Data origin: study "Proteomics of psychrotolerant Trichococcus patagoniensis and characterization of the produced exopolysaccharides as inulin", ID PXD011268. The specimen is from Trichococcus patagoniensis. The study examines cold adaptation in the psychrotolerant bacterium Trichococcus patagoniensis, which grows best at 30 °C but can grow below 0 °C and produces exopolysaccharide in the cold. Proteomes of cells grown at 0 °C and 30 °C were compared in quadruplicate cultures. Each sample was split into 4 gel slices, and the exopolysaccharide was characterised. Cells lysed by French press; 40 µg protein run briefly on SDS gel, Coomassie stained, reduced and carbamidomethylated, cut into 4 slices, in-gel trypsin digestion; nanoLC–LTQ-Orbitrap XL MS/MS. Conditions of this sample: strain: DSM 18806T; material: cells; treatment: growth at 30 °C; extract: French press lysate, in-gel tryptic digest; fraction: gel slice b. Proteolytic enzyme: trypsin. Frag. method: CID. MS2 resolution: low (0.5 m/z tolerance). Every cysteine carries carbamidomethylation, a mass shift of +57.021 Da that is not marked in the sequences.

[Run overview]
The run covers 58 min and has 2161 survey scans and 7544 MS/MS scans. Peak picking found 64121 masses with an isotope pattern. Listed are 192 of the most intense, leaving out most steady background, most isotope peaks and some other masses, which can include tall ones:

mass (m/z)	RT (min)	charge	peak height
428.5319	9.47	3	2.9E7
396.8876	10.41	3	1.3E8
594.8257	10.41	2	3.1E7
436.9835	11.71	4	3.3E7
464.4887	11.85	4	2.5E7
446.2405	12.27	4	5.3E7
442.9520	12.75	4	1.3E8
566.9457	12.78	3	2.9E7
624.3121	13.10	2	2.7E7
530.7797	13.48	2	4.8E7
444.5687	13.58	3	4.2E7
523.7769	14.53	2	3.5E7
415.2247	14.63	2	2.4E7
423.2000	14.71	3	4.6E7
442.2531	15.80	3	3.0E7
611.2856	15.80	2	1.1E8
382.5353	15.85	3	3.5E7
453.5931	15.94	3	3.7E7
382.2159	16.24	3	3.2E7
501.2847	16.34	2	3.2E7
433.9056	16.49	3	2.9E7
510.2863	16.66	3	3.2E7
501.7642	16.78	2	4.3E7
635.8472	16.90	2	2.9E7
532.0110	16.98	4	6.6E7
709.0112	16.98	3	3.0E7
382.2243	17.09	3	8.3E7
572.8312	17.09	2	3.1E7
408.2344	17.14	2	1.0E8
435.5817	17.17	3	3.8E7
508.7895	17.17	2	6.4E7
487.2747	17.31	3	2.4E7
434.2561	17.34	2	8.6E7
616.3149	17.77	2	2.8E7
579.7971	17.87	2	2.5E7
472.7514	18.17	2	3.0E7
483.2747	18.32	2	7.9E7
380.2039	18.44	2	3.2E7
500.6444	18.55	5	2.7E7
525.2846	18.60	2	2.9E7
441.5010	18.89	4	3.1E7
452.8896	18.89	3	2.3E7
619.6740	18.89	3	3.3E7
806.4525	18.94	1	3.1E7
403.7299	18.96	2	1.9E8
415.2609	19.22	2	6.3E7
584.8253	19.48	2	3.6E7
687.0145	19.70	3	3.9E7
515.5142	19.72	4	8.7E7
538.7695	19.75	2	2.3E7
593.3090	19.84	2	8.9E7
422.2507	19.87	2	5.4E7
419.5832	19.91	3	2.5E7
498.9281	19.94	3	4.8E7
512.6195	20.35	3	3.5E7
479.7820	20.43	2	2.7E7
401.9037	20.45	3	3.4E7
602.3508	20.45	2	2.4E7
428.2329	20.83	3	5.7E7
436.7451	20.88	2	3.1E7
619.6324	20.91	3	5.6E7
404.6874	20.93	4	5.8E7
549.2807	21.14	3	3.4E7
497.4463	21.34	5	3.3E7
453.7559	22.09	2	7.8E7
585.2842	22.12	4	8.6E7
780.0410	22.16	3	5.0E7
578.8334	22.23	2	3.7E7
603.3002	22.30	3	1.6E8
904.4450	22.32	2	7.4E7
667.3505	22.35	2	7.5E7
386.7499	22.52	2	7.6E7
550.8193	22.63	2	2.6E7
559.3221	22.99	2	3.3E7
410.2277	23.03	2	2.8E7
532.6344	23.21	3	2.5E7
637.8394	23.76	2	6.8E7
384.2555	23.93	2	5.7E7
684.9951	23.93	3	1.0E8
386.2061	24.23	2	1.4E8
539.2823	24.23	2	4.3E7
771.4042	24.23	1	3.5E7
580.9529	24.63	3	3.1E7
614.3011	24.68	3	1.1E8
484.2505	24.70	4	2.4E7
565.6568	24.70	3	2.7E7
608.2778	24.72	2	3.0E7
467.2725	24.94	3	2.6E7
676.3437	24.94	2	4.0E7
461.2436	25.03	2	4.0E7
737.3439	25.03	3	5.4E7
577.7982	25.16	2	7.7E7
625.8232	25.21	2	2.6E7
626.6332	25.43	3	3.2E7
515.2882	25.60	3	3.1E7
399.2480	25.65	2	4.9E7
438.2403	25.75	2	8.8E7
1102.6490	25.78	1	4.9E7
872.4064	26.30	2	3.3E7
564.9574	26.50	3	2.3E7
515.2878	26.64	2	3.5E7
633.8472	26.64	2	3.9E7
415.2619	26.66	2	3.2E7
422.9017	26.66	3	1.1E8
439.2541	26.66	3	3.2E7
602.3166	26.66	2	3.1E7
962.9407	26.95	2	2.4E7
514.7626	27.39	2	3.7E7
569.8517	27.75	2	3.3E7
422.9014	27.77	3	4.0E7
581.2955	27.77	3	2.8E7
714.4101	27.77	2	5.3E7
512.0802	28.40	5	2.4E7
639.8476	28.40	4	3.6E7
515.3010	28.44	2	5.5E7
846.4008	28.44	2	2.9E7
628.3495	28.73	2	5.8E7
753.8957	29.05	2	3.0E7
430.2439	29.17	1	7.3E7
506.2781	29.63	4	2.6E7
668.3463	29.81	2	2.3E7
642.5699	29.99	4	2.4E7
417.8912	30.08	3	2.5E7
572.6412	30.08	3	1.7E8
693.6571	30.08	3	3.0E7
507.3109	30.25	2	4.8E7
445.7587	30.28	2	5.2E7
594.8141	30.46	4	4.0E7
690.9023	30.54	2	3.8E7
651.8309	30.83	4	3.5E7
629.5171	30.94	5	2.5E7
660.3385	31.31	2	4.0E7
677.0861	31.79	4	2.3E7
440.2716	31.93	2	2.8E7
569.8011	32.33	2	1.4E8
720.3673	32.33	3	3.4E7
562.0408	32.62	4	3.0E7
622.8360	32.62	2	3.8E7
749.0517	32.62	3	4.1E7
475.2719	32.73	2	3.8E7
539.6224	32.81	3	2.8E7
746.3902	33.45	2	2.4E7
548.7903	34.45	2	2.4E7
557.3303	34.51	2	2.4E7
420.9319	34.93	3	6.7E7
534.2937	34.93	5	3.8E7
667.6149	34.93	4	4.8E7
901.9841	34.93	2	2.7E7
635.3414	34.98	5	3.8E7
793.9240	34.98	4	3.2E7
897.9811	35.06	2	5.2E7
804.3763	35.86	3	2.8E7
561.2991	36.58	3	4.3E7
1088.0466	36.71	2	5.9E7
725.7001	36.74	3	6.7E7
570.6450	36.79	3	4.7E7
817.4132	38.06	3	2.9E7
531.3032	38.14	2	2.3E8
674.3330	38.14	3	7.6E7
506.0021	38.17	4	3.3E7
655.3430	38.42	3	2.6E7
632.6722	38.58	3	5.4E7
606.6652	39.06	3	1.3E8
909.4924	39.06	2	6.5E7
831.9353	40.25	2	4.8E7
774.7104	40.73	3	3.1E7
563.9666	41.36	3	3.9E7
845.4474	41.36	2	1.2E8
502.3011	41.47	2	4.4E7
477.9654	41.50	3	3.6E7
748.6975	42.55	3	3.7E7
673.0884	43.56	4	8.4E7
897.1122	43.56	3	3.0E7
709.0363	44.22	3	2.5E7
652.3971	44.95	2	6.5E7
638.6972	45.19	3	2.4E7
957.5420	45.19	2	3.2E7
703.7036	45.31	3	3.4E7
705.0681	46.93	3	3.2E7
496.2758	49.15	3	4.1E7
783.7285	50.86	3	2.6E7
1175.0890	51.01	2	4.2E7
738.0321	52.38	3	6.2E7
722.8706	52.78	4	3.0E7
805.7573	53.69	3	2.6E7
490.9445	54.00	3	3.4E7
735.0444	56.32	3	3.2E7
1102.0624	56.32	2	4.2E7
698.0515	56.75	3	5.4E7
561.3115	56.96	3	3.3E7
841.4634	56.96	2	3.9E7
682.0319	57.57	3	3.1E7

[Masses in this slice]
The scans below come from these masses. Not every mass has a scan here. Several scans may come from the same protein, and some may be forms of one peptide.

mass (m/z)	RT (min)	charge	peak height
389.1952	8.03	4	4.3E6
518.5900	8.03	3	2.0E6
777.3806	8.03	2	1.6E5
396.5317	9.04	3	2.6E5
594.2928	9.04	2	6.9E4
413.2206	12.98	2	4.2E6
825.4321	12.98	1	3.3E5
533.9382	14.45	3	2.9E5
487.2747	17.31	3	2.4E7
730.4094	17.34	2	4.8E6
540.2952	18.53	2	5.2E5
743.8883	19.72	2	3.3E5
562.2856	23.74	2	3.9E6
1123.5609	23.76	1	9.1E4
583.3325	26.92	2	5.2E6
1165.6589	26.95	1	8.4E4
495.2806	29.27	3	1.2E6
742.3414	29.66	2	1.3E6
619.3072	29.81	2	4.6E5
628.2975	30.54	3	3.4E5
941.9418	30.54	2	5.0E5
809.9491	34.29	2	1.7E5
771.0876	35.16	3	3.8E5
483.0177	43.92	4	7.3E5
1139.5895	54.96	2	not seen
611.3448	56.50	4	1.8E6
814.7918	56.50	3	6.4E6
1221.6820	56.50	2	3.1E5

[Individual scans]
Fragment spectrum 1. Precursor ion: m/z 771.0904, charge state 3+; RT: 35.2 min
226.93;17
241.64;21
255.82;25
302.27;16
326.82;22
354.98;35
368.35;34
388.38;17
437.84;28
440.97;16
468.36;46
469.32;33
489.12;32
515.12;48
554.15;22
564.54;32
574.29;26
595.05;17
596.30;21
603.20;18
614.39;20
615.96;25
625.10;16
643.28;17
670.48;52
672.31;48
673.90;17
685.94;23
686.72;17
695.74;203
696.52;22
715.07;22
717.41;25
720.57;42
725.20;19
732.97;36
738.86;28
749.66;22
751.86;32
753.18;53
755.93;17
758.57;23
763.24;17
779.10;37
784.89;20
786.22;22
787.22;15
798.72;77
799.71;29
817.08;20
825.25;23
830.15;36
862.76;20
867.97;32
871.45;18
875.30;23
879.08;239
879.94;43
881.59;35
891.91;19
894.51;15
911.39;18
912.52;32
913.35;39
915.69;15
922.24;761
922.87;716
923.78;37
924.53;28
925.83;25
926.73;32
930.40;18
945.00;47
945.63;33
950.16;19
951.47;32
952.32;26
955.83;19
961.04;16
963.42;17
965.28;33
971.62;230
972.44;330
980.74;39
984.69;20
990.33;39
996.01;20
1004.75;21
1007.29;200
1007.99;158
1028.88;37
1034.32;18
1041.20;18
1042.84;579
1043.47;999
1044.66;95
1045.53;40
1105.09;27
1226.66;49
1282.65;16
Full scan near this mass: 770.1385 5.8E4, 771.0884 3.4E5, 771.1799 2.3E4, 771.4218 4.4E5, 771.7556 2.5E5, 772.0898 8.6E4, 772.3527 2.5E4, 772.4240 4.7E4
Interpretation: IIAAVSCADAIVVGPGIGKSDAAR (confidence 99%)
Peak labels: 1043.47 y22^2 | 922.24 y19^2 | 972.44 b10 | 879.08 y18^2 | 971.62 y10 | 695.74 y22^3 | 1007.29 y21^2 | 670.48 y14^2 | 1226.66 y13 | 468.36 b5 | 564.54 y12^2

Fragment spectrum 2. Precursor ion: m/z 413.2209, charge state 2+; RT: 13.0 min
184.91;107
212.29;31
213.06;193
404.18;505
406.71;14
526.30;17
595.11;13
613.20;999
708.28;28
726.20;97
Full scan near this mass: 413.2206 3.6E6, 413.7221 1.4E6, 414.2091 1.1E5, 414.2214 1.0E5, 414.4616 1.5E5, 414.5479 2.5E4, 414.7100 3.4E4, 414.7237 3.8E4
Interpretation: VLSESYK (confidence 99%)
Peak labels: 613.20 y5 | 404.18 prec-H2O^2 | 213.06 b2 | 184.91 a2 | 726.20 y6 | 708.28 y6-H2O | 595.11 y5-H2O

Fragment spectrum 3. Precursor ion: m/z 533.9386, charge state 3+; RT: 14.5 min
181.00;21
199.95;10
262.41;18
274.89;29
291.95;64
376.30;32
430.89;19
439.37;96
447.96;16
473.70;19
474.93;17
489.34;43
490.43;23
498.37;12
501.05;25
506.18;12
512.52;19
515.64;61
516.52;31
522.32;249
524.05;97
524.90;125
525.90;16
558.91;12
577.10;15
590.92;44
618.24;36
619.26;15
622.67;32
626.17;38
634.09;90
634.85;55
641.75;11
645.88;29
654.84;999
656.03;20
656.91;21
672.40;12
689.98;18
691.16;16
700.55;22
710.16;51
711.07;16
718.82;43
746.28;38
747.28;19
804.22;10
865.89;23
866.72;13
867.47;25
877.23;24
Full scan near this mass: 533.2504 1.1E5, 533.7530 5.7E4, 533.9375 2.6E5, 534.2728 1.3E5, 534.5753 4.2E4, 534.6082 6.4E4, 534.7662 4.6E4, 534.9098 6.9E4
Interpretation: YQGAAM[+15.9949]TTVDKSALK (confidence 90%)
Peak labels: 654.84 y13^2 | 291.95 b2 | 590.92 y11^2

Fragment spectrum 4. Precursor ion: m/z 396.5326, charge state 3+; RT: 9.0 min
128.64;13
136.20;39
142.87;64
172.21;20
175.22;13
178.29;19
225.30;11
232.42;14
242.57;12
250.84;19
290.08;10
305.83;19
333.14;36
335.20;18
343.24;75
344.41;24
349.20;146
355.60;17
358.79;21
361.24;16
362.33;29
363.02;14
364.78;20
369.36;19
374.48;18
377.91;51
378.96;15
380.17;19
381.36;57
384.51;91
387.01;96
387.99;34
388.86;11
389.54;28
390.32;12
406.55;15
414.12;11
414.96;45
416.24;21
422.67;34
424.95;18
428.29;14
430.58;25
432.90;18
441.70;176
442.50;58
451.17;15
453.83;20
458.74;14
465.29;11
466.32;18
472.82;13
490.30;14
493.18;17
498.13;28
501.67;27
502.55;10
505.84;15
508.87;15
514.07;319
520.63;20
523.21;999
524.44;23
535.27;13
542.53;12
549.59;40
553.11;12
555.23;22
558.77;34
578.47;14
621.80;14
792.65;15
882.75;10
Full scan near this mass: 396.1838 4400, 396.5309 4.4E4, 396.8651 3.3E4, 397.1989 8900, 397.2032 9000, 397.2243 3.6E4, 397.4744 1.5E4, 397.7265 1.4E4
Interpretation: AAYSNKGTYGR (confidence 98%)
Peak labels: 523.21 y9^2 | 441.70 y8^2 | 349.20 y9^3 | 136.20 immonium Y | 558.77 y10^2

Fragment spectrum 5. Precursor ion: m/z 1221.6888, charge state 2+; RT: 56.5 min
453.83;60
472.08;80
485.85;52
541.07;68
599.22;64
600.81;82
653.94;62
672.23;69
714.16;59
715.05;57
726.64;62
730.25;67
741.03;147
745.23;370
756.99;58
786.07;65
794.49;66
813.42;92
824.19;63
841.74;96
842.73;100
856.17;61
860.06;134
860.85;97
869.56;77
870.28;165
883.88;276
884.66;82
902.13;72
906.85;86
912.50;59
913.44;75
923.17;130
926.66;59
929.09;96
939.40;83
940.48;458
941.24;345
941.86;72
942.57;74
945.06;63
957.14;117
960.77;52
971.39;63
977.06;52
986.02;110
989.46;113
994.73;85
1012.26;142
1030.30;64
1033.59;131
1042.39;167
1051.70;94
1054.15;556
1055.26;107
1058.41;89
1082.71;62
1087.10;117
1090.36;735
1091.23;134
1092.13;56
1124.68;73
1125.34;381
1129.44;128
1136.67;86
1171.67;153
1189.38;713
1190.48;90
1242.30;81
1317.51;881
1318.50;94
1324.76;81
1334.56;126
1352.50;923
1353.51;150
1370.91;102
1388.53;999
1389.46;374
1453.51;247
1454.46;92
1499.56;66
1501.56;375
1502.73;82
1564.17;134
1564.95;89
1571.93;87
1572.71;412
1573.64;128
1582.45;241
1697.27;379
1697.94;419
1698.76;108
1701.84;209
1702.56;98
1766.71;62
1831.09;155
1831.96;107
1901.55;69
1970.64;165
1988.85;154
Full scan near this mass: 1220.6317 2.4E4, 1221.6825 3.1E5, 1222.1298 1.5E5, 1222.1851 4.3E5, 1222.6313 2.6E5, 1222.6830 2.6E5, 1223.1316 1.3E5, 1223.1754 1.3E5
Interpretation: AVVALSAEEAIAKVTEDCILVLK (confidence 99%)
Peak labels: 1388.53 y12 | 1352.50 b14 | 1317.51 y11 | 1090.36 y9 | 1189.38 y10 | 1054.15 b11 | 1697.94 b17 | 1572.71 y14 | 1125.34 b12 | 1501.56 y13 | 1389.46 y12+i | 745.23 y6 | 1453.51 b15 | 1582.45 b16 | 1701.84 y15 | 1042.39 b20^2 or y19-H2O^2 | 1970.64 b19 | 870.28 b9 | 1988.85 y18 | 1353.51 b14+i | 741.03 b8 | 1091.23 y9+i | 860.06 y7 | 923.17 b10-H2O | 1573.64 y14+i | 1334.56 b14-H2O | 1087.10 y20^2 | 989.46 y8 | 986.02 b19^2 or y18-H2O^2 | 1698.76 b17+i | 1055.26 b11+i | 1318.50 y11+i | 1454.46 b15+i | 1190.48 y10+i | 1136.67 y21^2 | 994.73 y18^2 | 1502.73 y13+i | 472.08 y4 | 913.44 a10 | 541.07 b6 | 971.39 y8-H2O

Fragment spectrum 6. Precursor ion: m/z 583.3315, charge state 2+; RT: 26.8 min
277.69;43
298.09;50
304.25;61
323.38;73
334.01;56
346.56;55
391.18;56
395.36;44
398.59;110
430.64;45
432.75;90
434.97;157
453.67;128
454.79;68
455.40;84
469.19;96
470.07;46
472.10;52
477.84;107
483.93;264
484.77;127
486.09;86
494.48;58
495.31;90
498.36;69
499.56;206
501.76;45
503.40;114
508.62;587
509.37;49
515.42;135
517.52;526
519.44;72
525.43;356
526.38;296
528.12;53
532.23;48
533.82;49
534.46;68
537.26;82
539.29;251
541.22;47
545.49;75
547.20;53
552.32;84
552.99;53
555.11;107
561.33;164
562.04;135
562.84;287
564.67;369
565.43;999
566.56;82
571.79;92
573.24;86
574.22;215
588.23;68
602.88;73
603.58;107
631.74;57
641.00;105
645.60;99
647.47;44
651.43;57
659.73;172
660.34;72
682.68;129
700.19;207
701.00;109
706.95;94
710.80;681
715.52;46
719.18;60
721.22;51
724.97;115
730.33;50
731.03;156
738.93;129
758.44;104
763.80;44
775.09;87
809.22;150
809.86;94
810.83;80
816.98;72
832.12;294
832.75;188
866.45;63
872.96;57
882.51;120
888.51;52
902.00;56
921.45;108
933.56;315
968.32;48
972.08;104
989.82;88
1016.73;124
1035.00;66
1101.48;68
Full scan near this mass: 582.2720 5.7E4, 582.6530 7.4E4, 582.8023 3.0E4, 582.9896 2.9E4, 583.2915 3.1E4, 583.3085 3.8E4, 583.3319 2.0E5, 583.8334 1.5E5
Interpretation: GIIYRGATTTI (confidence 99%)
Peak labels: 517.52 b10^2 | 832.12 b8 | 562.84 y6 | 574.22 prec-H2O^2 | 434.97 y4 | 731.03 b7 | 719.18 y7 | 334.01 y3

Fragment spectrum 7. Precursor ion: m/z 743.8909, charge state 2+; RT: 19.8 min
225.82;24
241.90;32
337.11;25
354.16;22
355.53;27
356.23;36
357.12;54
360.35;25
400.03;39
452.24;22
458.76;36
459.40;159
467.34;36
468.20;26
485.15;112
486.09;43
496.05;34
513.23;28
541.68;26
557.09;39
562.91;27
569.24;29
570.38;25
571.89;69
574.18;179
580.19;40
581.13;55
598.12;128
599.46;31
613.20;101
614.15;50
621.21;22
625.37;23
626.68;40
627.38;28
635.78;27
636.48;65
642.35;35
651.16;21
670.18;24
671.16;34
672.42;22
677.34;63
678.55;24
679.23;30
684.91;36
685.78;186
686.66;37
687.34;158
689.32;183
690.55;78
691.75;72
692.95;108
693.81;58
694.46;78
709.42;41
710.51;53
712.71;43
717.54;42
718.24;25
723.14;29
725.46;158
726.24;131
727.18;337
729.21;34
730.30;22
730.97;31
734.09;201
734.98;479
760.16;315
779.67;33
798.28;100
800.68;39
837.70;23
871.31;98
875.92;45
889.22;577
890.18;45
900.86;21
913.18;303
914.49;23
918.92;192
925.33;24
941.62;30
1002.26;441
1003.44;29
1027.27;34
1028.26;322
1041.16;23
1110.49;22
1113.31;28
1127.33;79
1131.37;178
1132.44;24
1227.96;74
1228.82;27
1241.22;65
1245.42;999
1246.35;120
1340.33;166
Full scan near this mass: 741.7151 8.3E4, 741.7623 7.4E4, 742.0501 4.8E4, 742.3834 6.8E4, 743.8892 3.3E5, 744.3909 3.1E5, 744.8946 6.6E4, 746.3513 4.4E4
Interpretation: LKNELEADDVNVK (confidence 99%)
Peak labels: 1245.42 y11 | 889.22 y8 | 734.98 prec-H2O^2 | 1002.26 y9 | 727.18 b6 | 1028.26 b9 | 760.16 y7 | 913.18 b8 | 689.32 y6 | 574.18 y5 | 1131.37 y10 | 687.34 y12^2 | 598.12 b5 | 1246.35 y11+i | 485.15 b4 | 798.28 b7 | 871.31 y8-H2O | 1127.33 b10 | 581.13 b5-NH3 | 890.18 y8+i | 486.09 b4+i | 580.19 b5-H2O | 671.16 y6-H2O | 241.90 b2 | 1003.44 y9+i | 1113.31 y10-H2O | 1132.44 y10+i

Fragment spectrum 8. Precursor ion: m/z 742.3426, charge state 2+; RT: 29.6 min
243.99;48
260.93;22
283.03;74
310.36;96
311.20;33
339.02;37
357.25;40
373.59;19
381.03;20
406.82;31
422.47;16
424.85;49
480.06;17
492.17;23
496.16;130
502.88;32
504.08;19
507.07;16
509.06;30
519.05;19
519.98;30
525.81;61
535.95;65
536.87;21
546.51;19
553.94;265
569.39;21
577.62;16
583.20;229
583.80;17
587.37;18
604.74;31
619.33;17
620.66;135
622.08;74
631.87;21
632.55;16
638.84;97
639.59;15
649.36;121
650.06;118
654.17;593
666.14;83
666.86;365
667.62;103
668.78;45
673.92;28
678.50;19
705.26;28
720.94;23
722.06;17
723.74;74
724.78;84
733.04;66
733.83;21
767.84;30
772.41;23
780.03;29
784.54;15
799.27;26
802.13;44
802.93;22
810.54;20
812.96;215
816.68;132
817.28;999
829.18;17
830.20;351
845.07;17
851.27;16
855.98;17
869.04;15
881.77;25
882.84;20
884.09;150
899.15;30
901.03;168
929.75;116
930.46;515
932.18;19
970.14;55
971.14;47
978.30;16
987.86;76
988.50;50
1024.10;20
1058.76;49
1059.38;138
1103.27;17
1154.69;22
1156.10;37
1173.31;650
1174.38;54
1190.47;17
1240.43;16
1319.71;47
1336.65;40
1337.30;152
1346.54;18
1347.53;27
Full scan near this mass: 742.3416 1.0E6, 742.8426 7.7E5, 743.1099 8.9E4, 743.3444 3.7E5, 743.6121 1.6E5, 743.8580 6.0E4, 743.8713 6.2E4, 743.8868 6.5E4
Interpretation: FYNELYASDAYK (confidence 99%)
Peak labels: 817.28 y7 | 1173.31 y10 | 654.17 y6 | 930.46 y8 | 666.86 b5 | 830.20 b6 | 553.94 b4 | 583.20 y5 | 1337.30 b11 | 884.09 b7-NH3 | 1059.38 y9 | 496.16 y4 | 649.36 b5-H2O | 650.06 b5-NH3 | 283.03 a2 | 535.95 b4-H2O | 988.50 b8 | 799.27 y7-H2O | 536.87 b4-H2O+i | 381.03 y3

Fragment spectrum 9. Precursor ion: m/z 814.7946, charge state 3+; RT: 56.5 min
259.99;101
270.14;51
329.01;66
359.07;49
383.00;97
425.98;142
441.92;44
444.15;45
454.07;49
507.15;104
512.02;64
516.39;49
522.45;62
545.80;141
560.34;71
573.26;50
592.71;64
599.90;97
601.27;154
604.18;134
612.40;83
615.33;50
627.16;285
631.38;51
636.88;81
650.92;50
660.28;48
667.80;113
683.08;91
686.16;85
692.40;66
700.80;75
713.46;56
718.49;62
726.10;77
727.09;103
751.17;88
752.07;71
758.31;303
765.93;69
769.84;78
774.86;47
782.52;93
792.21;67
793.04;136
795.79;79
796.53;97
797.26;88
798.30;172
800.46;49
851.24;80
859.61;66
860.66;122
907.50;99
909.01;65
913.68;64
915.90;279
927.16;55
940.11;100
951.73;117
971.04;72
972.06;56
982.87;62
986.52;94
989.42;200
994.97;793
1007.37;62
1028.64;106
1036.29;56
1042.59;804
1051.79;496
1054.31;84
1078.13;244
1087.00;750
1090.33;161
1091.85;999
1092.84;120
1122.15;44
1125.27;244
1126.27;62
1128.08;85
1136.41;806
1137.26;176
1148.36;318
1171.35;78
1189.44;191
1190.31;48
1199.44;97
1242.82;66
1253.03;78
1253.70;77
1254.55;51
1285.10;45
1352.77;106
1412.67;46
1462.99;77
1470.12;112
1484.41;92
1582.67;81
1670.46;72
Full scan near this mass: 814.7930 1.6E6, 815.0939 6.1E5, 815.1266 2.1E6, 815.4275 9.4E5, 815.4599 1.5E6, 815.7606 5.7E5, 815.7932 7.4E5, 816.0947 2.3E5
The same neutral mass as scan 5, in a different charge state and at about the same time. Recurring here: that scan's b14, b16, y8, y9, y10, y18^2, y20^2 and y21^2.
Interpretation: AVVALSAEEAIAKVTEDCILVLK (confidence 99%)
Peak labels: 1091.85 b21^2 | 1136.41 y21^2 | 1042.59 b20^2 | 994.97 y18^2 | 1087.00 y20^2 | 1051.79 y19^2 | 1148.36 b22^2 | 758.31 y21^3 | 627.16 b13^2 | 915.90 y16^2 | 1078.13 y20-H2O^2 | 1125.27 b12 | 989.42 y8 | 1189.44 y10 | 1090.33 y9 | 545.80 y9^2 | 951.73 y17^2 | 667.80 b14-H2O^2 | 1352.77 b14 | 727.09 b15^2 or y6-H2O | 259.99 y2 | 751.17 y13^2 | 1054.31 b11 | 612.40 b7 | 1582.67 b16 | 851.24 y15^2 | 1253.70 b13 | 1126.27 b12+i | 1254.55 b13+i | 270.14 b3 | 454.07 b5 | 359.07 y3 | 1190.31 y10+i

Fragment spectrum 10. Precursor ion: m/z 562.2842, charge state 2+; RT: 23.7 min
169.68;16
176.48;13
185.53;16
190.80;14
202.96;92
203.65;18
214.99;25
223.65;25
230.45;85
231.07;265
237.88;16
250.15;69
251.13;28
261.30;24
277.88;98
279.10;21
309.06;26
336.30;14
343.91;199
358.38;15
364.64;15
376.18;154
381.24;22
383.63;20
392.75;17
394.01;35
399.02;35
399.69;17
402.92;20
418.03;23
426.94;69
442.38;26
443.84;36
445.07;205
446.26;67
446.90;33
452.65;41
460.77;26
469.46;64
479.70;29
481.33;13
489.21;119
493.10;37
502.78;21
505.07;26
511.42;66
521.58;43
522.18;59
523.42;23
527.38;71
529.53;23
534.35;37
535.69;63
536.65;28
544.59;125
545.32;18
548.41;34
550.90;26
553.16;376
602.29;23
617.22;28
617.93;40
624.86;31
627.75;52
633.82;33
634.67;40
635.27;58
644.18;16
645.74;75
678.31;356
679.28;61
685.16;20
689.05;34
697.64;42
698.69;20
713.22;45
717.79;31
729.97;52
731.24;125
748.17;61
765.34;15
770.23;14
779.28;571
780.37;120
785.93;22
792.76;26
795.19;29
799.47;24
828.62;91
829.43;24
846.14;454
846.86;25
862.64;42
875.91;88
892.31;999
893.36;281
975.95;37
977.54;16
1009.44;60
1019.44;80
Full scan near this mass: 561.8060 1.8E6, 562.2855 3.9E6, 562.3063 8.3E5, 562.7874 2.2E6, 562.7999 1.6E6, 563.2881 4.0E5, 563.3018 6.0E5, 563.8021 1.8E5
Interpretation: NYDELIQTK (confidence 99%)
Peak labels: 846.14 y7 | 553.16 prec-H2O^2 | 231.07 y2-NH3 | 376.18 y3 | 731.24 y6 | 489.21 y4 | 277.88 b2 | 748.17 b6 | 1009.44 y8 | 713.22 y6-H2O | 602.29 y5

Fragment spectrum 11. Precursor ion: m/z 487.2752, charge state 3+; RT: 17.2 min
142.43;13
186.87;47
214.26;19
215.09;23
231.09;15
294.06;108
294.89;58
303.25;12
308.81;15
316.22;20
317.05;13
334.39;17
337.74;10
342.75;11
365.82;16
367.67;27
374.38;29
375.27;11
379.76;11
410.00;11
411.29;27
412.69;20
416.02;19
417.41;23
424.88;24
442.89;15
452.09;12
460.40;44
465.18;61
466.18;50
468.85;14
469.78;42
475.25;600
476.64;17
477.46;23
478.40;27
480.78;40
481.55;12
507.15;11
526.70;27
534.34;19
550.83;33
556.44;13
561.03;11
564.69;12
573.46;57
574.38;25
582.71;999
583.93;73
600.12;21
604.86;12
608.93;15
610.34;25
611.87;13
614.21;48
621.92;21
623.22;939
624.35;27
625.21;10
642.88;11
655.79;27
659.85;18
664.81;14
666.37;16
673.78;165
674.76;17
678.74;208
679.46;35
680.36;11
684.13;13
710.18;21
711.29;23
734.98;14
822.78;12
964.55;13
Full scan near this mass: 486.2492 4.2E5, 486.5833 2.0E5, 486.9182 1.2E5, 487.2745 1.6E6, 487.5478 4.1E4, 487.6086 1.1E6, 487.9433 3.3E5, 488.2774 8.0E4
Interpretation: LTSGQGIGDKSVIGK (confidence 90%)
Peak labels: 623.22 y13^2 | 673.78 y14^2 | 215.09 b2

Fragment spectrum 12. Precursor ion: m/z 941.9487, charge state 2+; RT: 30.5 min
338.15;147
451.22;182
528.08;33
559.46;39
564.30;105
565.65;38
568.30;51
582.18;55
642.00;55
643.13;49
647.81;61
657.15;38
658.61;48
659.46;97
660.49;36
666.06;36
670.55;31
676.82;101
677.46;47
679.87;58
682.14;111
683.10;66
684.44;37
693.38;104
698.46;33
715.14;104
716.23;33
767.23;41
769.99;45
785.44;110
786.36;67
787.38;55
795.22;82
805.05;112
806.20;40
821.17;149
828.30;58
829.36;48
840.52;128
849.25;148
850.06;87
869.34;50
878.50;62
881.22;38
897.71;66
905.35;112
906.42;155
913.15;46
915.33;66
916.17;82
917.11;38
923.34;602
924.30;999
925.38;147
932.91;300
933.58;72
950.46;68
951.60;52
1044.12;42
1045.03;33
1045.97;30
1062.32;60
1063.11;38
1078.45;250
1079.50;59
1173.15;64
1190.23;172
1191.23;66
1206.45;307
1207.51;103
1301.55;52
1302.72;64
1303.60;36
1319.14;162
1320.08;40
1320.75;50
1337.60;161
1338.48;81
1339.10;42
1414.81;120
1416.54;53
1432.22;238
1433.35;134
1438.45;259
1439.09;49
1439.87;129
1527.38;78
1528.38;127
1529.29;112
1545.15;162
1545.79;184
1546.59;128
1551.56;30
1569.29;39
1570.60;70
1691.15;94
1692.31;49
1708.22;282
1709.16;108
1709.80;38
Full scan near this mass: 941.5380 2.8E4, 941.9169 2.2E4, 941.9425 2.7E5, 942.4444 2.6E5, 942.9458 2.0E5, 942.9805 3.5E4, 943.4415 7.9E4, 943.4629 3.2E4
Interpretation: ANQMTMQQEQELLYR (confidence 99%)
Peak labels: 1206.45 y9 | 932.91 prec-H2O^2 | 1438.45 y11 | 1078.45 y8 | 1432.22 b12 | 451.22 y3 | 1190.23 b10 | 1319.14 b11 | 1337.60 y10 | 906.42 y14^2 | 821.17 y6 | 849.25 y13^2 | 338.15 y2 | 1433.35 b12+i | 1528.38 b13-NH3 | 1529.29 b13-NH3+i | 805.05 b7 | 785.44 y12^2 | 564.30 y4 | 693.38 y5 | 1207.51 y9+i | 916.17 b8-NH3 | 1338.48 y10+i | 1527.38 b13-H2O | 950.46 y7 | 1191.23 b10+i | 915.33 b8-H2O | 1173.15 b10-NH3 | 1062.32 b9 | 1079.50 y8+i | 951.60 y7+i | 1044.12 b9-H2O | 1320.08 b11+i | 806.20 b7+i | 917.11 b8-NH3+i | 1045.03 b9-H2O+i | 528.08 b5-H2O | 1551.56 y12-H2O

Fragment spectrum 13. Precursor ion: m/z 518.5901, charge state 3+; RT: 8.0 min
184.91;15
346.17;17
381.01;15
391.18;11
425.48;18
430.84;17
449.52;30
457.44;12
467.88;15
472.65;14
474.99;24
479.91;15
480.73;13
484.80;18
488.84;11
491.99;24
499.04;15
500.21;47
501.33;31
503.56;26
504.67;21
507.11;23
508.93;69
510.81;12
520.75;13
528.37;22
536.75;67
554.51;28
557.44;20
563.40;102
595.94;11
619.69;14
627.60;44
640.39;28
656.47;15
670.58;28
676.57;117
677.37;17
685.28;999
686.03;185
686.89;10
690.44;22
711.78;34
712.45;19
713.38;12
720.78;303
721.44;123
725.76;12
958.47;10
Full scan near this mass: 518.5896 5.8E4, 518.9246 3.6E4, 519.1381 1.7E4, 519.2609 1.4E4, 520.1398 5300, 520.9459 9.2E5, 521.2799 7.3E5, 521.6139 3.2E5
Interpretation: LADEVQNKEDHQK (confidence 99%)
Peak labels: 685.28 y11^2 | 720.78 y12^2 | 676.57 y11-H2O^2 | 563.40 y9^2 | 500.21 a5 | 640.39 b11^2 | 554.51 y9-H2O^2 | 528.37 b5

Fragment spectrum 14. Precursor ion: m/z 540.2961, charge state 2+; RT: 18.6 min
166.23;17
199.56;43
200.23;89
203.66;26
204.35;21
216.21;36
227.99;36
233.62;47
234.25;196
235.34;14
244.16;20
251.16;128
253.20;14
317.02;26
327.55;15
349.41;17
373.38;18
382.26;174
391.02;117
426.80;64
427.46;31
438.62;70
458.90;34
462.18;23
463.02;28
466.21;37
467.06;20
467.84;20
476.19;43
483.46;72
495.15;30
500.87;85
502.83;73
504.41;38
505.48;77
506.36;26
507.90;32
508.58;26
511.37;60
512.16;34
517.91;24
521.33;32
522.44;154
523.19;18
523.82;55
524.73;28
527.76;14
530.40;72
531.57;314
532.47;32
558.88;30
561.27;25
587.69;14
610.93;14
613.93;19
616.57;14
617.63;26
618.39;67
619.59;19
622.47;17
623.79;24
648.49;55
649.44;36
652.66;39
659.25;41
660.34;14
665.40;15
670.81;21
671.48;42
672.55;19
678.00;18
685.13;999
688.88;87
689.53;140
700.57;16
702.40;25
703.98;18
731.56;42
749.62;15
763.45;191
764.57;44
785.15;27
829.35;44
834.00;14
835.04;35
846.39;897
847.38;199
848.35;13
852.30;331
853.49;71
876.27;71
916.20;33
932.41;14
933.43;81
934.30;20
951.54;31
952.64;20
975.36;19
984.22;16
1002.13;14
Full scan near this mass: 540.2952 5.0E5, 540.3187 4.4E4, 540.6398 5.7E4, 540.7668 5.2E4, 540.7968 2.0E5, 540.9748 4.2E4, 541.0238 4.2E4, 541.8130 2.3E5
Interpretation: NLYALRDSK (confidence 99%)
Peak labels: 846.39 b7 | 852.30 y7 | 531.57 prec-H2O^2 | 847.38 b7+i | 234.25 y2 | 689.53 y6 | 391.02 b3 | 200.23 a2 | 933.43 b8 | 853.49 y7+i | 618.39 y5 | 829.35 b7-NH3 | 731.56 b6 | 227.99 b2 | 216.21 y2-H2O | 462.18 b4 | 934.30 b8+i | 619.59 y5+i

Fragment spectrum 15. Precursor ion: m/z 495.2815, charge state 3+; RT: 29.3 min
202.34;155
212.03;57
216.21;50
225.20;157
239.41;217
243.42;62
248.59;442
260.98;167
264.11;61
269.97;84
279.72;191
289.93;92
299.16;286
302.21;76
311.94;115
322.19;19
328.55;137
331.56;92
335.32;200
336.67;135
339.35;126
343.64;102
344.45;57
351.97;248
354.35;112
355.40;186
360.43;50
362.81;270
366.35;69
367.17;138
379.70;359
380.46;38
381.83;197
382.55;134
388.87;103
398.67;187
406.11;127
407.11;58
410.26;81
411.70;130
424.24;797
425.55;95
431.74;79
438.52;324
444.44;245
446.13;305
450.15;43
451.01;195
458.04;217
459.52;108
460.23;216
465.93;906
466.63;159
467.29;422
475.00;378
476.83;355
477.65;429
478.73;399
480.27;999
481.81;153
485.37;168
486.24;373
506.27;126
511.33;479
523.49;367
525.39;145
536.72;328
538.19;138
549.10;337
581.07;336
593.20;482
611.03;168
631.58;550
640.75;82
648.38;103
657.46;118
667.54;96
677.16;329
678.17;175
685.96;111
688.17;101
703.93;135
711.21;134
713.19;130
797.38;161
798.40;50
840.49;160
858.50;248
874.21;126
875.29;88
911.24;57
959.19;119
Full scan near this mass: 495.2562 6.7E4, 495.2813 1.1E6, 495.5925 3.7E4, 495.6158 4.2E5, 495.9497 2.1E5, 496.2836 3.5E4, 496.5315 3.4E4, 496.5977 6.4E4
Interpretation: IGQLLYPGSLHTGK (confidence 85%)
Peak labels: 480.27 y9^2 | 593.20 y11^2 | 536.72 y10^2 | 299.16 b3 | 398.67 y8^2 | 525.39 b5 | 657.46 y12^2 | 685.96 y13^2

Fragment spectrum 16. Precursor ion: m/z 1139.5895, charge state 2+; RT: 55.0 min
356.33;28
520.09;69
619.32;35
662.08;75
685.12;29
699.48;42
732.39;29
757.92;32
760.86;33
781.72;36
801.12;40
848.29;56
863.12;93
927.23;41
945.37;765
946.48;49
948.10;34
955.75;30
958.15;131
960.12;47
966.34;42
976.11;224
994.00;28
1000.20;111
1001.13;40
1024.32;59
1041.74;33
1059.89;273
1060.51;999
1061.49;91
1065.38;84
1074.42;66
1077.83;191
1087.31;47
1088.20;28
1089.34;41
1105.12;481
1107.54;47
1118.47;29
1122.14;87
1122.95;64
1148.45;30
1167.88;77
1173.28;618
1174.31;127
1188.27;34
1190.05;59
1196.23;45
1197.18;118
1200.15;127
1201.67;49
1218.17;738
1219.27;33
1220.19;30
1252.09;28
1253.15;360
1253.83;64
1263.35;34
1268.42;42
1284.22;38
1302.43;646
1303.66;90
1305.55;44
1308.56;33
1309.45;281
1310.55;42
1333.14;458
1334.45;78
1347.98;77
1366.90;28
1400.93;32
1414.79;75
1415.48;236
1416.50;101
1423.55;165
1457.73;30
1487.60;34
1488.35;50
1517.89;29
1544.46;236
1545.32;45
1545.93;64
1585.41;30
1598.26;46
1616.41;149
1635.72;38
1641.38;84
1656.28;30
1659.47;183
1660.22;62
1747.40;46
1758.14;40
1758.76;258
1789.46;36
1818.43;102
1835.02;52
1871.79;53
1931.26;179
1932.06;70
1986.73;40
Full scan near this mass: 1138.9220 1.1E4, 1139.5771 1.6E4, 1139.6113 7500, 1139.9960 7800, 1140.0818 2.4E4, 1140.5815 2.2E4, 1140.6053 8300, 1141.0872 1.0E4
Interpretation: YQDIVDELEIDPSVMAIISK (confidence 99%)
Peak labels: 1060.51 y10 | 945.37 y9 | 1218.17 b10 | 1302.43 y12 | 1173.28 y11 | 1105.12 b9 | 1333.14 b11 | 1758.76 y16 | 1544.46 y14 | 1415.48 y13 | 976.11 b8 | 1659.47 y15 | 1616.41 b14 | 958.15 b8-H2O | 1200.15 b10-H2O | 1174.31 y11+i | 1818.43 b16 | 1416.50 y13+i | 863.12 b7 | 1061.49 y10+i | 1641.38 y15-H2O | 662.08 y6 | 520.09 b4 | 848.29 y8 | 1871.79 y17 | 946.48 y9+i | 1087.31 b9-H2O | 1747.40 b15 | 1545.32 y14+i | 1986.73 y18 | 1284.22 y12-H2O | 948.10 a8 | 1219.27 b10+i

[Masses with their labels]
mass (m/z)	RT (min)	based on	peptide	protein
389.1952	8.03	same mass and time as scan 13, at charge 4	LADEVQNKEDHQK	Aspartokinase (A0A2T5IN30)
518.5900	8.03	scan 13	LADEVQNKEDHQK	Aspartokinase (A0A2T5IN30)
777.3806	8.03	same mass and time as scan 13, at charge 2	LADEVQNKEDHQK	Aspartokinase (A0A2T5IN30)
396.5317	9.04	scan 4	AAYSNKGTYGR	nnrE
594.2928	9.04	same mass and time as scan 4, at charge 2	AAYSNKGTYGR	nnrE
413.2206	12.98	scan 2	VLSESYK	Aspartokinase (A0A2T5IN30)
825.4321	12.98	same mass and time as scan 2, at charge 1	VLSESYK	Aspartokinase (A0A2T5IN30)
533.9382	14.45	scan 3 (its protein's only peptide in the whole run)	YQGAAM[+15.9949]TTVDKSALK	Formate/nitrite transporter FocA (FNT family) (A0A2T5IR80) (rests on one peptide)
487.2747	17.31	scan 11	LTSGQGIGDKSVIGK	Pyruvate kinase (A0A2T5ILI6)
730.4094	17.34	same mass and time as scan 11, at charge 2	LTSGQGIGDKSVIGK	Pyruvate kinase (A0A2T5ILI6)
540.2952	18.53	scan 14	NLYALRDSK	Aspartokinase (A0A2T5IN30)
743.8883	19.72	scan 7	LKNELEADDVNVK	Aspartokinase (A0A2T5IN30)
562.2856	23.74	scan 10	NYDELIQTK	Aspartokinase (A0A2T5IN30)
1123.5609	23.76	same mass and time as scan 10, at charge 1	NYDELIQTK	Aspartokinase (A0A2T5IN30)
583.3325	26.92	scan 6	GIIYRGATTTI	Pyruvate kinase (A0A2T5ILI6)
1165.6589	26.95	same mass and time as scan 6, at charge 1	GIIYRGATTTI	Pyruvate kinase (A0A2T5ILI6)
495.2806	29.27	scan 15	IGQLLYPGSLHTGK	nnrE
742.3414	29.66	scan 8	FYNELYASDAYK	Aspartokinase (A0A2T5IN30)
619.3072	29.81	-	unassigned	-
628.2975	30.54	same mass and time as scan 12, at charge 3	ANQMTMQQEQELLYR	Aspartokinase (A0A2T5IN30)
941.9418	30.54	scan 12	ANQMTMQQEQELLYR	Aspartokinase (A0A2T5IN30)
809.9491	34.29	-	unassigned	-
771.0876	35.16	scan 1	IIAAVSCADAIVVGPGIGKSDAAR	nnrE
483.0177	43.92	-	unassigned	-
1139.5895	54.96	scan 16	YQDIVDELEIDPSVMAIISK	Aspartokinase (A0A2T5IN30)
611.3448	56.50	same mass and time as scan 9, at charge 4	AVVALSAEEAIAKVTEDCILVLK	Pyruvate kinase (A0A2T5ILI6)
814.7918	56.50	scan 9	AVVALSAEEAIAKVTEDCILVLK	Pyruvate kinase (A0A2T5ILI6)
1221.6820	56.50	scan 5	AVVALSAEEAIAKVTEDCILVLK	Pyruvate kinase (A0A2T5ILI6)

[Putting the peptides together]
- Scans 1, 4 and 15: 3 peptides of Bifunctional NAD(P)H-hydrate repair enzyme (nnrE, A0A2T5IPM2). These scans cover residues 186-199, 234-244 and 311-334 of its 515 residues.
- Scans 2, 7, 8, 10, 12, 13, 14 and 16: 8 peptides of Aspartokinase (C8U37_105124, A0A2T5IN30). These scans cover residues 55-67, 76-116, 159-174 and 354-381 of its 453 residues.
- Scans 5, 6, 9 and 11: 3 peptides of Pyruvate kinase (C8U37_10753, A0A2T5ILI6). These scans cover residues 476-513 and 575-585 of its 585 residues.